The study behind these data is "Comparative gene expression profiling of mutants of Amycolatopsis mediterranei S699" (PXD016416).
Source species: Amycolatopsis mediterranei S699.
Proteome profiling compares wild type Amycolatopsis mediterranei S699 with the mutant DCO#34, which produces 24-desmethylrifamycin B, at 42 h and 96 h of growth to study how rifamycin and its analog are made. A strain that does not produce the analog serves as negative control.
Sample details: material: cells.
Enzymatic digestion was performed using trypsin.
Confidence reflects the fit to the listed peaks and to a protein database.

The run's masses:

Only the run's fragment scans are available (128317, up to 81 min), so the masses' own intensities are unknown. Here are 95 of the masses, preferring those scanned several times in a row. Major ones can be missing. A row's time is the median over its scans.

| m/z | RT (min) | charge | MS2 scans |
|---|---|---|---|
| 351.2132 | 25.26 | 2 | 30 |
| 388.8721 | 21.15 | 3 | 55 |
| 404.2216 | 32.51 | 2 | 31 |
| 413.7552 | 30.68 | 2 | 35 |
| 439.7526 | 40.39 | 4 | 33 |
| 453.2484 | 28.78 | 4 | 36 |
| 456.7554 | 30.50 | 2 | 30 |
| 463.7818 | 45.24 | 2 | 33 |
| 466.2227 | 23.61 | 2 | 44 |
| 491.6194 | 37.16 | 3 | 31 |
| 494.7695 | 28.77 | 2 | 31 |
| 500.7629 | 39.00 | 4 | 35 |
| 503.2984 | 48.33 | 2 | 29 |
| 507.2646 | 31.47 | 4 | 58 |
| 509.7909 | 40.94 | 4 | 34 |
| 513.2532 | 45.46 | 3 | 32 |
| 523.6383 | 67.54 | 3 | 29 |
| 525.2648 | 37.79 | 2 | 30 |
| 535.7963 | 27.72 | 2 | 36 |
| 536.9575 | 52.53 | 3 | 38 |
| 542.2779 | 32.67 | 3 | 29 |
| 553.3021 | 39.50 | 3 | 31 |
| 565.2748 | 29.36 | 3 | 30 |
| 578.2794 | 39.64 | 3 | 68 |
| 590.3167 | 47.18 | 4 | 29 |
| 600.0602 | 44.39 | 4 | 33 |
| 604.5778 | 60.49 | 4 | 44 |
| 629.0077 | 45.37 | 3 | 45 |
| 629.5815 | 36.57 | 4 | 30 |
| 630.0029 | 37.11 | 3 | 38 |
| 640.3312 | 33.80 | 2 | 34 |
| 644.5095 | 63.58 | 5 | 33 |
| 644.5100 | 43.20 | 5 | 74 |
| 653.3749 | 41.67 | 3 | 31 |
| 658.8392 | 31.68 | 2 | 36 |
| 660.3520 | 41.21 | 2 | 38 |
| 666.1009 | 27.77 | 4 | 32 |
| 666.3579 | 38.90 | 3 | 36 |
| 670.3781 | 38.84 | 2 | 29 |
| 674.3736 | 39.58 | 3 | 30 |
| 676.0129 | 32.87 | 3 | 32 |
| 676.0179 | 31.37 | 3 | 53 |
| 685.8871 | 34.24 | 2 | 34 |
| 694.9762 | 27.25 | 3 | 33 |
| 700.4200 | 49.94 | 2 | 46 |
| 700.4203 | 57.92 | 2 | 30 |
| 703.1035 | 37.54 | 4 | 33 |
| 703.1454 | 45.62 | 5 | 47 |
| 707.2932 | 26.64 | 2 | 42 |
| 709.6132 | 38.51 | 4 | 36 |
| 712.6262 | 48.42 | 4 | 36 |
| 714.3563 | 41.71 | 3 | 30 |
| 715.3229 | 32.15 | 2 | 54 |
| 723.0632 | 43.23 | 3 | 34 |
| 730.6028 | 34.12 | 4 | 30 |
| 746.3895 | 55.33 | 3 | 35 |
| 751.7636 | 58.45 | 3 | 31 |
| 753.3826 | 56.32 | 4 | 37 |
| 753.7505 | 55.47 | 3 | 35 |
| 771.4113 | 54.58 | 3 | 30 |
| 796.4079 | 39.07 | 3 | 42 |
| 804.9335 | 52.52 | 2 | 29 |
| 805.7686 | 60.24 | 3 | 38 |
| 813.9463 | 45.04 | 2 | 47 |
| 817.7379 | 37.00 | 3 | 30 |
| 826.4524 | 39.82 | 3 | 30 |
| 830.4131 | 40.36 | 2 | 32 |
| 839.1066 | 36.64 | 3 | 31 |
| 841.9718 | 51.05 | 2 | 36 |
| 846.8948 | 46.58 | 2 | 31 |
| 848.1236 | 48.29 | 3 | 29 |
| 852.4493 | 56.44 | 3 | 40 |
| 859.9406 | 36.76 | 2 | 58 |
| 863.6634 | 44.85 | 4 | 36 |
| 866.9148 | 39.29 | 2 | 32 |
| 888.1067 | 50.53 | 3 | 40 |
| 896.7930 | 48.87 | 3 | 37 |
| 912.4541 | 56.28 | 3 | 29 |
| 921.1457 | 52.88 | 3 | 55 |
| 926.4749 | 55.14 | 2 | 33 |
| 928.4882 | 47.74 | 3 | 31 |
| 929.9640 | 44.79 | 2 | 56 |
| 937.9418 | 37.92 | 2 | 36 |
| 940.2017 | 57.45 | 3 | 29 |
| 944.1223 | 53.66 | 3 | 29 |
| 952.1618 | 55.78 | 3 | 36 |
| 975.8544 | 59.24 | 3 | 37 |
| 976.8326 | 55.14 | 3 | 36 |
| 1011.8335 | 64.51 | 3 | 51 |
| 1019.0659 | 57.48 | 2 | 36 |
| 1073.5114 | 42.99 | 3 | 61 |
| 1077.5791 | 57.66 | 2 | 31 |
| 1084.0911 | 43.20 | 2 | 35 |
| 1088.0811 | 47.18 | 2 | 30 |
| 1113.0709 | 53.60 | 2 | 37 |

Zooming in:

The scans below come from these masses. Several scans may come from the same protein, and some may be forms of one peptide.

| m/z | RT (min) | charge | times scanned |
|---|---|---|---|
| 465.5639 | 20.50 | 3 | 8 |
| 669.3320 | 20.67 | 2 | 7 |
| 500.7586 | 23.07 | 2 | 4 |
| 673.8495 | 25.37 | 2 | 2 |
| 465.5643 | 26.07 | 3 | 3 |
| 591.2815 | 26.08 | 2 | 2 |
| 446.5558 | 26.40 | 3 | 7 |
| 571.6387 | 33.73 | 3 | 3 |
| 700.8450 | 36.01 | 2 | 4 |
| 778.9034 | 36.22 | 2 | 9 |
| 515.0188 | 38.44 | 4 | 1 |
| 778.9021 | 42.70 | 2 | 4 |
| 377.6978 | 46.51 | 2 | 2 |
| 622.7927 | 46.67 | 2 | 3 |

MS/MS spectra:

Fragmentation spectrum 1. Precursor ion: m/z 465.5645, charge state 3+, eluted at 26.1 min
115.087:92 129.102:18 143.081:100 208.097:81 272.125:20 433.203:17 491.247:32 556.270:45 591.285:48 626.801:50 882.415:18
Peak labels:
* 882.415 = y6
* 491.247 = y7++ +V
* 591.285 = y9++ +AE
* 626.801 = y10++ +A
* 143.081 = b2 +AA
* 433.203 = y6-NH3++
* 115.087 = a2
* 272.125 = internal AAE
Best match: AAAAEVQEQH(cam)QR
Confidence: very low
Alternative assignments: AAAAEVQE(cam)QHQR (very low)

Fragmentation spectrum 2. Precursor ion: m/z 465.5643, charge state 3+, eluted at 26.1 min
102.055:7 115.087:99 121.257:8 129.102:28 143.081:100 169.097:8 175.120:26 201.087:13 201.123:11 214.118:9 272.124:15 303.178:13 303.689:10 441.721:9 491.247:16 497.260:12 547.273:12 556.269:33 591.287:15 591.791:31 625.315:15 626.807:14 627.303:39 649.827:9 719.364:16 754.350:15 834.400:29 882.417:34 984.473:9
Peak labels:
* 175.120 = y1 +R
* 303.178 = y2 +Q
* 497.260 = y3 +H(cam)
* 625.315 = y4 +Q
* 754.350 = y5 +E
* 882.417 = y6 +Q
* 491.247 = y7++ +V
* 591.287 = y9++ +AE
* 626.807 = y10++ +A
* 143.081 = b2 +AA
* 214.118 = b3 +A
* 115.087 = a2
* 201.087 = internal AE
* 272.124 = internal AAE
* 102.055 = immonium E
Best match: AAAAEVQEQH(cam)QR
Confidence: high

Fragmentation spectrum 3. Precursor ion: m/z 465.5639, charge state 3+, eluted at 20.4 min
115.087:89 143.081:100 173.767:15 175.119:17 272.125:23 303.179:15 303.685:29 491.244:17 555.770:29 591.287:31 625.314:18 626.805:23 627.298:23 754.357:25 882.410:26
The same precursor as scan 2, but 6 min earlier. Shared peaks include scan 2's y1, y2, y4, y5, y6, y7++, y9++ and y10++.
Peak labels:
* 175.119 = y1 +R
* 303.179 = y2 +Q
* 625.314 = y4 +QH(cam)
* 754.357 = y5 +E
* 882.410 = y6 +Q
* 491.244 = y7++ +V
* 555.770 = y8++ +E
* 591.287 = y9++ +A
* 626.805 = y10++ +A
* 143.081 = b2 +AA
* 115.087 = a2
* 272.125 = internal AAE
Best match: AAAAEVQEQH(cam)QR
Confidence: moderate
Alternative assignments: AAAAEVQE(cam)QHQR (very low)

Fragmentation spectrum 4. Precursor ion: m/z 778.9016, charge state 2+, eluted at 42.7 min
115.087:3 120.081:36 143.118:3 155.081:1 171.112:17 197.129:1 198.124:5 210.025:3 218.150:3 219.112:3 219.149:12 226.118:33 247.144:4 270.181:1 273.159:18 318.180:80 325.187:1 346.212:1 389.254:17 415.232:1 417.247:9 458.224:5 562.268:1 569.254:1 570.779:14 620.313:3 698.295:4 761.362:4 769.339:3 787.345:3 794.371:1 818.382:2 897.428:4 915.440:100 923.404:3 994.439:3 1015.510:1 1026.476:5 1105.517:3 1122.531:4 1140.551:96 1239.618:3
Peak labels:
* 218.150 = y2 +AK
* 761.362 = y7
* 818.382 = y8 +G
* 915.440 = y9 +P
* 458.224 = y9++
* 1140.551 = y11 +PQ
* 570.779 = y11++
* 1239.618 = y12 +V
* 620.313 = y12++
* 171.112 = b2 +VA
* 318.180 = b3 +F
* 417.247 = b4 +V
* 897.428 = y9-H2O
* 1026.476 = y10-NH3
* 1122.531 = y11-H2O
* 562.268 = y11-NH3++
* 143.118 = a2
* 389.254 = a4
* 155.081 = internal PG
* 197.129 = internal VP
* 198.124 = internal PQ-CO
* 219.112 = internal AF
* 219.149 = internal FV-CO
* 226.118 = internal PQ
* 247.144 = internal FV
* 325.187 = internal VPQ
* 415.232 = internal AFVP
* 569.254 = internal PGPTSE
* 120.081 = immonium F
Best match: VAFVPQPGPTSEEAK
Confidence: very high

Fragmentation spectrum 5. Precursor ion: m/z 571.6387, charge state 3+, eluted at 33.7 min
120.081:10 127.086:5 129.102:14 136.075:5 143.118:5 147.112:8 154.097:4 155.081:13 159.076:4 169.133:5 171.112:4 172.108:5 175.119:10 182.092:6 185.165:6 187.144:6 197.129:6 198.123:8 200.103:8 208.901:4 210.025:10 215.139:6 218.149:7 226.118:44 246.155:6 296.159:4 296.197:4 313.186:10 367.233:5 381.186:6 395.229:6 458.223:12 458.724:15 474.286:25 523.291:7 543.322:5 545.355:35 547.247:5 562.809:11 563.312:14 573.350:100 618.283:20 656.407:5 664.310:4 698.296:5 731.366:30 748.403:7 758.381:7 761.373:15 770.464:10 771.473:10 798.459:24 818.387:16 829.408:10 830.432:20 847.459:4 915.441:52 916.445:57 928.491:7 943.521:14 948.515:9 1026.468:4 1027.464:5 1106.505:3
Compared with scan 4, the neutral mass is about 156.11 Da heavier. Recurring here: that scan's y2, y7, y8, y9 and y9++. Moved by the same mass: scan 4's b3 to 474.286 (b4 here), b4 to 573.350 (b5 here).
Peak labels:
* 147.112 = y1 +K
* 218.149 = y2 +A
* 664.310 = y6
* 761.373 = y7 +P
* 381.186 = y7++
* 818.387 = y8 +G
* 915.441 = y9 +P
* 458.223 = y9++
* 474.286 = b4
* 573.350 = b5 +V
* 798.459 = b7 +PQ
* 129.102 = y1-H2O
* 1026.468 = y10-NH3
* 120.081 = b2-NH3++
* 545.355 = a5
* 770.464 = a7
* 916.445 = y9 isotope
* 1027.464 = y10-NH3 isotope
Best match: RVAFVPQPGPTSEEAK
Confidence: very high

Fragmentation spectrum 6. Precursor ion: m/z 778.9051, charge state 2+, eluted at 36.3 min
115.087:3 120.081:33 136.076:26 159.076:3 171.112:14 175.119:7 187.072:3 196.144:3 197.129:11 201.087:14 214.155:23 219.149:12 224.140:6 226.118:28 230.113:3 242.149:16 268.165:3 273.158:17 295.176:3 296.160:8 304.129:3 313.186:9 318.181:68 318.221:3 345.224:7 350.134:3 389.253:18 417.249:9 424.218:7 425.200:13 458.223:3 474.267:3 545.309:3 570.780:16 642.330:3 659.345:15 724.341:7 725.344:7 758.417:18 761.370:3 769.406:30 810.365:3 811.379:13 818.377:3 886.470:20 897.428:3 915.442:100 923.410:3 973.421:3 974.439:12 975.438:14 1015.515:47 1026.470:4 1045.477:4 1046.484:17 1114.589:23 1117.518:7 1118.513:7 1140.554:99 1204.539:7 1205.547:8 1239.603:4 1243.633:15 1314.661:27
Same precursor as scan 4, but 6 min earlier. Shared peaks include scan 4's b4, y7, y8, y9, y9++, y11, y11++ and y12.
Peak labels:
* 761.370 = y7
* 818.377 = y8 +G
* 915.442 = y9 +P
* 458.223 = y9++
* 1140.554 = y11 +PQ
* 570.780 = y11++
* 1239.603 = y12 +V
* 171.112 = b2 +VA
* 318.181 = b3 +F
* 417.249 = b4 +V
* 897.428 = y9-H2O
* 1026.470 = y10-NH3
* 389.253 = a4
* 120.081 = immonium F
Best match: VAFVPQPGPTSEEAK
Confidence: high
Further peaks fit a co-eluting peptide: QLAEVEQVNAEAVR (2+, m/z 778.41): y1 175.119, b2 242.149, b3 313.186, y3 345.224, y4 474.267, y6 659.345, y7 758.417, y8 886.470, y9 1015.515, y10 1114.589, y11 1243.633, y12 1314.661

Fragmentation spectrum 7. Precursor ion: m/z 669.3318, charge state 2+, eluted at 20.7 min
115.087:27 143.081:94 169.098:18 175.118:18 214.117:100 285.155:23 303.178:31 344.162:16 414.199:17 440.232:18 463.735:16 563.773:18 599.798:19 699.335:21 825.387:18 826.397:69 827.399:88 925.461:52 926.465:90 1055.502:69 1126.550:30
Relative to scan 2, the neutral mass is about 57.02 Da lighter. The peaks in common include that scan's b2, b3, y1 and y2. Moved by the same mass: scan 2's y3 to 440.232, y6 to 825.387.
Peak labels:
* 175.118 = y1 +R
* 303.178 = y2 +Q
* 440.232 = y3 +H
* 825.387 = y6 +QEQ
* 143.081 = b2 +AA
* 214.117 = b3 +A
* 285.155 = b4 +A
* 414.199 = b5 +E
* 115.087 = a2
Best match: AAAAEVQEQHQR
Confidence: very high

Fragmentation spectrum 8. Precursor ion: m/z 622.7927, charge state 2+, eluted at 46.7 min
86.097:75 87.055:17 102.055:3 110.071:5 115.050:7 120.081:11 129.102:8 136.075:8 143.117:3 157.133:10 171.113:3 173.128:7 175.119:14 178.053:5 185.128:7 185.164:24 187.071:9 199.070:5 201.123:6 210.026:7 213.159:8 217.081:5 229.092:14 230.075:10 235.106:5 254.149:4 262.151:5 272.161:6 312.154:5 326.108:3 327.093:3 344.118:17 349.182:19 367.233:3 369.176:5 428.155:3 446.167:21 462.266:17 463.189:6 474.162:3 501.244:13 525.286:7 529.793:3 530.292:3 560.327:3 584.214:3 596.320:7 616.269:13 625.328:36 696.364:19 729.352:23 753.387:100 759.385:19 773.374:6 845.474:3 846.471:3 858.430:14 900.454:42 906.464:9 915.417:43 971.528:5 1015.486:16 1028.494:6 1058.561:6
Peak labels:
* 175.119 = y1 +R
* 501.244 = y3 +YY
* 616.269 = y4 +D
* 729.352 = y5 +L
* 915.417 = y7 +GE
* 1028.494 = y8 +I
* 217.081 = b2 +ES
* 199.070 = b2-H2O
* 312.154 = b3-H2O
* 369.176 = b4-H2O
* 102.055 = a1
* 86.097 = immonium L/I
* 136.075 = immonium Y
Best match: ESIGELDYYR
Confidence: very high
Further peaks fit a co-eluting peptide: GGNDFGAYLSSR (2+, m/z 622.29): b2 115.050, b3 229.092, y2 262.151, b4 344.118, y3 349.182, y4 462.266, y5 625.328, y6 696.364, y7 753.387, y8 900.454, y9 1015.486

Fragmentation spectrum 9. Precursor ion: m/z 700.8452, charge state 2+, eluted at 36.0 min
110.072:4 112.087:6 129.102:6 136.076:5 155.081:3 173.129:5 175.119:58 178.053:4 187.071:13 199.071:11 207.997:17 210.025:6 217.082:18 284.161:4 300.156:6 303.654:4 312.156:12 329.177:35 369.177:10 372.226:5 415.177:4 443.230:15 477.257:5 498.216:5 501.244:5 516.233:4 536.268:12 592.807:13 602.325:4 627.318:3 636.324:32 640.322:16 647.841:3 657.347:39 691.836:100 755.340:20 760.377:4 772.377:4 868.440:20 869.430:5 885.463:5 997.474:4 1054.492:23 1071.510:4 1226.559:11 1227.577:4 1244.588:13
Against scan 8, the neutral mass is about 156.11 Da heavier. The peaks in common include scan 8's b2 and y1. Moved by the same mass: scan 8's y3 to 657.347 (y4 here), y4 to 772.377 (y5 here), y5 to 885.463 (y6 here), y7 to 1071.510 (y8 here).
Peak labels:
* 175.119 = y1 +R
* 657.347 = y4 +YYR
* 772.377 = y5 +D
* 885.463 = y6 +L
* 443.230 = y6++
* 1071.510 = y8 +GE
* 536.268 = y8++
* 592.807 = y9++ +I
* 636.324 = y10++ +S
* 217.082 = b2 +ES
* 516.233 = b5 +IGE
* 1226.559 = b10
* 477.257 = y3-NH3
* 640.322 = y4-NH3
* 755.340 = y5-NH3
* 868.440 = y6-NH3
* 997.474 = y7-NH3
* 1054.492 = y8-NH3
* 627.318 = y10-H2O++
* 199.071 = b2-H2O
* 312.156 = b3-H2O
* 369.177 = b4-H2O
* 498.216 = b5-H2O
* 691.836 = parent-H2O++
* 187.071 = internal GE
* 300.156 = internal IGE
* 112.087 = immonium R-NH3
* 136.076 = immonium Y
Best match: ESIGELDYYRR
Confidence: very high

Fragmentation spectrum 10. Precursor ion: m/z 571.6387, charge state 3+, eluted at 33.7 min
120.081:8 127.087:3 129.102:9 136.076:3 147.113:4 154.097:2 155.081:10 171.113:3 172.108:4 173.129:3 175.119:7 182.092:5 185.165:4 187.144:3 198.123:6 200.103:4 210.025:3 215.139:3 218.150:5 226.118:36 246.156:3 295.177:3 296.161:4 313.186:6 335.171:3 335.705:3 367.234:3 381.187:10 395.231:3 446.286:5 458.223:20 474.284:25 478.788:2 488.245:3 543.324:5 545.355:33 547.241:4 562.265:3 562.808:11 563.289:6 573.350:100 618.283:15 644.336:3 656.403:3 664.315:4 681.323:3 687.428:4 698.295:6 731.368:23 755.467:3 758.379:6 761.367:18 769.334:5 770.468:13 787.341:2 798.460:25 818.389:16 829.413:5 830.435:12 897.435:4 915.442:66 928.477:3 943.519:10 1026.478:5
The same precursor as scan 5 and at about the same time. Shared peaks include that scan's y1, y2, y6, y7, y7++, y8, y9 and y9++.
Peak labels:
* 147.113 = y1 +K
* 218.150 = y2 +A
* 664.315 = y6
* 761.367 = y7 +P
* 381.187 = y7++
* 818.389 = y8 +G
* 915.442 = y9 +P
* 458.223 = y9++
* 474.284 = b4
* 573.350 = b5 +V
* 335.705 = b6++ +P
* 798.460 = b7 +Q
* 129.102 = y1-H2O
* 897.435 = y9-H2O
* 1026.478 = y10-NH3
* 562.265 = y11-NH3++
* 120.081 = b2-NH3++
* 446.286 = a4
* 545.355 = a5
* 770.468 = a7
* 127.087 = internal PG-CO
* 155.081 = internal PG
* 171.113 = internal VA
* 198.123 = internal PQ-CO
* 226.118 = internal PQ
Best match: RVAFVPQPGPTSEEAK
Confidence: very high

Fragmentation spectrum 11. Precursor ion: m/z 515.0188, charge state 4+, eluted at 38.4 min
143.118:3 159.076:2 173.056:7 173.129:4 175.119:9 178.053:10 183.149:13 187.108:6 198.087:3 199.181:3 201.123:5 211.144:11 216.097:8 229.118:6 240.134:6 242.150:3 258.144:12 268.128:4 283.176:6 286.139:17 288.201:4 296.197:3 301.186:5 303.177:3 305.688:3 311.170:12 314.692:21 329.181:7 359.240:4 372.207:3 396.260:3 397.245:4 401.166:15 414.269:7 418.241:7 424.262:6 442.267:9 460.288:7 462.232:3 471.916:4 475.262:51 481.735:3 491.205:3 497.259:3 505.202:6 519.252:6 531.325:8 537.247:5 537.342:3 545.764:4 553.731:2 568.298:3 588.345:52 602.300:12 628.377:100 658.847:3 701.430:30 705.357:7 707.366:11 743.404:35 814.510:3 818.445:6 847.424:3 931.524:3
Peak labels: -
Best match: unknown
Seems to contain ions of: DGLDPATALR (2+, m/z 514.77): b2 173.056, y1 175.119, b3 286.139, y2 288.201, y3 359.240, b4 401.166, y4 460.288, y5 531.325, y6 628.377, y7 743.404

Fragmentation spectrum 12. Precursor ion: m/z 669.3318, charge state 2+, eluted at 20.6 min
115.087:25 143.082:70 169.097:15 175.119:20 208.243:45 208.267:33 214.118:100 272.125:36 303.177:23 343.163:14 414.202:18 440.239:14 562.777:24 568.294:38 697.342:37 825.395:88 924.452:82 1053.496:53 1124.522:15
The same precursor as scan 7 and at about the same time. Recurring here: that scan's b2, b3, b5, y1, y2, y3 and y6.
Peak labels:
* 175.119 = y1 +R
* 303.177 = y2 +Q
* 440.239 = y3 +H
* 568.294 = y4 +Q
* 697.342 = y5 +E
* 825.395 = y6 +Q
* 924.452 = y7 +V
* 1053.496 = y8 +E
* 1124.522 = y9 +A
* 562.777 = y9++
* 143.082 = b2 +AA
* 214.118 = b3 +A
* 414.202 = b5 +AE
* 115.087 = a2
* 272.125 = internal AAE
* 343.163 = internal AAAE
Best match: AAAAEVQEQHQR
Confidence: very high

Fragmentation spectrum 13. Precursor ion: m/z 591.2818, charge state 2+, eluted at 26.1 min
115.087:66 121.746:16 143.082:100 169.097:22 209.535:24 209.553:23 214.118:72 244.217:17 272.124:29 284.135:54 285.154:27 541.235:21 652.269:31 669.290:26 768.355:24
Against scan 7, the neutral mass is about 156.10 Da lighter. Shared peaks include that scan's b2, b3 and b4. Shifted by that mass: that scan's y3 to 284.135 (y2 here), y6 to 669.290 (y5 here).
Peak labels:
* 284.135 = y2 +HQ
* 541.235 = y4 +EQ
* 669.290 = y5 +Q
* 768.355 = y6 +V
* 143.082 = b2 +AA
* 214.118 = b3 +A
* 285.154 = b4 +A
* 652.269 = y5-NH3
* 115.087 = a2
* 272.124 = internal AAE
Best match: AAAAEVQEQHQ
Confidence: very high

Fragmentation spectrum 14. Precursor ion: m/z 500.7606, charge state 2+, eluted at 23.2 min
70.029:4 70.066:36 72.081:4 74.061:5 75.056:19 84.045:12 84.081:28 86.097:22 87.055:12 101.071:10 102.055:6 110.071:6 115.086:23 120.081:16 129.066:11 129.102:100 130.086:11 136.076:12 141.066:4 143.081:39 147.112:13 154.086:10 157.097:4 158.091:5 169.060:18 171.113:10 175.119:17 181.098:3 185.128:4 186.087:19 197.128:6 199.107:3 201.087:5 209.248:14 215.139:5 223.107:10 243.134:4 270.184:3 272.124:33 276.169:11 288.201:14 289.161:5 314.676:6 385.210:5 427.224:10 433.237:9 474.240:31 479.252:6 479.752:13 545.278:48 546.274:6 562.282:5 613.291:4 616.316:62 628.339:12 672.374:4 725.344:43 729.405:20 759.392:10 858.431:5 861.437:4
Peak labels:
* 175.119 = y1 +R
* 289.161 = y3 +GG
* 474.240 = y5 +GQ
* 545.278 = y6 +A
* 616.316 = y7 +A
* 729.405 = y8 +L
* 143.081 = b2 +AA
* 272.124 = b3 +E
* 385.210 = b4 +L
* 158.091 = y1-NH3
* 115.086 = a2
* 84.045 = immonium E-H2O
* 86.097 = immonium L/I
* 101.071 = immonium Q
* 102.055 = immonium E
Best match: AAELAAGQGGR
Confidence: very high

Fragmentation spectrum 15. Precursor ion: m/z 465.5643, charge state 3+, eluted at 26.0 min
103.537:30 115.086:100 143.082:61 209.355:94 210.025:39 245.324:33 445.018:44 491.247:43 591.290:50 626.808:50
Peak labels:
* 491.247 = y7++
* 591.290 = y9++ +AE
* 626.808 = y10++ +A
* 143.082 = b2 +AA
* 115.086 = a2
Best match: AAAAEVQEQH(cam)QR
Confidence: very low
Alternative assignments: AAAAEVQE(cam)QHQR (very low)

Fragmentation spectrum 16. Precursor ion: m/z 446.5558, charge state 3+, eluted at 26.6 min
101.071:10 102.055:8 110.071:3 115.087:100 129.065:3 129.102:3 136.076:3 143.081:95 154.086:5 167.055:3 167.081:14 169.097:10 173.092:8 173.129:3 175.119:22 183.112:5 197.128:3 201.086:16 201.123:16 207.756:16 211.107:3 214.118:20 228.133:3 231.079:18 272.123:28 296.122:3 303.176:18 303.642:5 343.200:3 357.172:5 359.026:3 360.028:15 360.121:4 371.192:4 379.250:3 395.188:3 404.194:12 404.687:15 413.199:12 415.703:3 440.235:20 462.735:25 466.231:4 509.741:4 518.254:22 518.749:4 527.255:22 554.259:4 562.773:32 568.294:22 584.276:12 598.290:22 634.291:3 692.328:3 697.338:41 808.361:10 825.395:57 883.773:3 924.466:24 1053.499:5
The same neutral mass as scan 7, at another charge, but 6 min later. The peaks in common include scan 7's b2, b3, y1, y2, y3 and y6.
Peak labels:
* 175.119 = y1 +R
* 303.176 = y2 +Q
* 440.235 = y3 +H
* 568.294 = y4 +Q
* 697.338 = y5 +E
* 825.395 = y6 +Q
* 413.199 = y6++
* 924.466 = y7 +V
* 462.735 = y7++
* 1053.499 = y8 +E
* 527.255 = y8++
* 562.773 = y9++ +A
* 598.290 = y10++ +A
* 143.081 = b2 +AA
* 214.118 = b3 +A
* 808.361 = y6-NH3
* 404.194 = y6-H2O++
* 404.687 = y6-NH3++
* 518.749 = y8-NH3++
* 554.259 = y9-NH3++
* 115.087 = a2
* 173.092 = internal AE-CO
* 201.086 = internal AE
* 228.133 = internal VQ
* 272.123 = internal AAE
* 371.192 = internal AAEV
* 101.071 = immonium Q
* 102.055 = immonium E
* 110.071 = immonium H
Best match: AAAAEVQEQHQR
Confidence: very high

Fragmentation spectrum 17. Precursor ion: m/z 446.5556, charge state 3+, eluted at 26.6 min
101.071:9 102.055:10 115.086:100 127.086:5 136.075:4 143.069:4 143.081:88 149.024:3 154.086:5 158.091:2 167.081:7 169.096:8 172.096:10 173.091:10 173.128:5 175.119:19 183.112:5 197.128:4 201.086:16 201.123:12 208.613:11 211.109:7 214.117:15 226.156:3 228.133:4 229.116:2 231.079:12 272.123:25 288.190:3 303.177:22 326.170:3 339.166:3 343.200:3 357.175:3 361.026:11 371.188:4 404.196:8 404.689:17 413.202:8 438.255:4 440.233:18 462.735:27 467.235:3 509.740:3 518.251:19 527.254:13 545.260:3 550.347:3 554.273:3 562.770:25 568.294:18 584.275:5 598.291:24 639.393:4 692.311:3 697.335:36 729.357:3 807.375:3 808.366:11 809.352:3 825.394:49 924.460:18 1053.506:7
Same precursor as scan 16 and at about the same time. Recurring here: scan 16's y6, y6++, y7, y7++, y8, y8++, y9++ and y10++.
Peak labels:
* 175.119 = y1 +R
* 303.177 = y2 +Q
* 440.233 = y3 +H
* 568.294 = y4 +Q
* 697.335 = y5 +E
* 825.394 = y6 +Q
* 413.202 = y6++
* 924.460 = y7 +V
* 462.735 = y7++
* 1053.506 = y8 +E
* 527.254 = y8++
* 562.770 = y9++ +A
* 598.291 = y10++ +A
* 143.081 = b2 +AA
* 214.117 = b3 +A
* 518.251 = b10++
* 158.091 = y1-NH3
* 807.375 = y6-H2O
* 808.366 = y6-NH3
* 404.196 = y6-H2O++
* 404.689 = y6-NH3++
* 509.740 = b10-NH3++
* 115.086 = a2
* 173.091 = internal AE-CO
* 201.086 = internal AE
* 201.123 = internal EV-CO
* 211.109 = internal EV-H2O
* 228.133 = internal VQ
* 229.116 = internal EV
* 272.123 = internal AAE
* 339.166 = internal EVQ-H2O
* 357.175 = internal EVQ
* 101.071 = immonium Q
* 102.055 = immonium E
Best match: AAAAEVQEQHQR
Confidence: very high

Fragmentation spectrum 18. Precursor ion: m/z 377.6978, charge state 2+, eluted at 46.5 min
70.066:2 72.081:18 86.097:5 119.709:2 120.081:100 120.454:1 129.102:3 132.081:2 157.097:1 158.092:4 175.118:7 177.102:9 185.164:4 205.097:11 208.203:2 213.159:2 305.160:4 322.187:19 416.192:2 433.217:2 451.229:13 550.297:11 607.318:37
Peak labels: -
Best match: no peptide assigned

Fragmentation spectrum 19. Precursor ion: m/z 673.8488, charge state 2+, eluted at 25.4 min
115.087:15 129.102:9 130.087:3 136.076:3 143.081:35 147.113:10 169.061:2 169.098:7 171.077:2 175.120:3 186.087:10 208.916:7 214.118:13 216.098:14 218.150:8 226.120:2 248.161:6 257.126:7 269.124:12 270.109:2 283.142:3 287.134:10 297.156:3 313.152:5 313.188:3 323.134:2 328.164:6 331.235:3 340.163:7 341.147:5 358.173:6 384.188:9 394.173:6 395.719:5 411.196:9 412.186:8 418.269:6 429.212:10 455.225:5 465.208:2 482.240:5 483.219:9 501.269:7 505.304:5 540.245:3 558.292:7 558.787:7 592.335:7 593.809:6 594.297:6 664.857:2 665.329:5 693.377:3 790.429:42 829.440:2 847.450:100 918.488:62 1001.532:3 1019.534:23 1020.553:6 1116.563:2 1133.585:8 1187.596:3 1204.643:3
Peak labels: -
Best match: none found

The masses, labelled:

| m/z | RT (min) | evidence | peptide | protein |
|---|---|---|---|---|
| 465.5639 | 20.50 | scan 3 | AAAAEVQEQH(cam)QR (uncertain) | Oligoribonuclease (A0A9R0P3T5), if the peptide is right |
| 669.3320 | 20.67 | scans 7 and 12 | AAAAEVQEQHQR | Oligoribonuclease (A0A9R0P3T5) |
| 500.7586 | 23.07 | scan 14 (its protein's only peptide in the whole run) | AAELAAGQGGR | TraG/VirD4-like conjugation protein involved in type IV secretion (A0A9R0P776) (rests on one peptide) |
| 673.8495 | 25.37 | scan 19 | not assigned | - |
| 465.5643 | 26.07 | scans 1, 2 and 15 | AAAAEVQEQH(cam)QR | Oligoribonuclease (A0A9R0P3T5) |
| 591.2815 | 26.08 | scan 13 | AAAAEVQEQHQ | Oligoribonuclease (A0A9R0P3T5) |
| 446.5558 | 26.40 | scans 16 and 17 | AAAAEVQEQHQR | Oligoribonuclease (A0A9R0P3T5) |
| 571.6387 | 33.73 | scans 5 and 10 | RVAFVPQPGPTSEEAK | Oligoribonuclease (A0A9R0P3T5) |
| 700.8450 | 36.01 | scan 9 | ESIGELDYYRR | Oligoribonuclease (A0A9R0P3T5) |
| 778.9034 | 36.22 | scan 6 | VAFVPQPGPTSEEAK | Oligoribonuclease (A0A9R0P3T5) |
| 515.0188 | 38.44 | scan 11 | not assigned | - |
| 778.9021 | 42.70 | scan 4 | VAFVPQPGPTSEEAK | Oligoribonuclease (A0A9R0P3T5) |
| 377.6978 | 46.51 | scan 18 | not assigned | - |
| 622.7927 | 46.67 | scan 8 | ESIGELDYYR | Oligoribonuclease (A0A9R0P3T5) |

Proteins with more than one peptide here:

- Scans 2, 4, 5, 6, 7, 8, 9, 10, 12, 13, 16 and 17: 6 peptides of Oligoribonuclease (RAM_36335, A0A9R0P3T5). These scans cover residues 154-191 of its 191 residues. Scans 1, 3 and 15 may belong here too.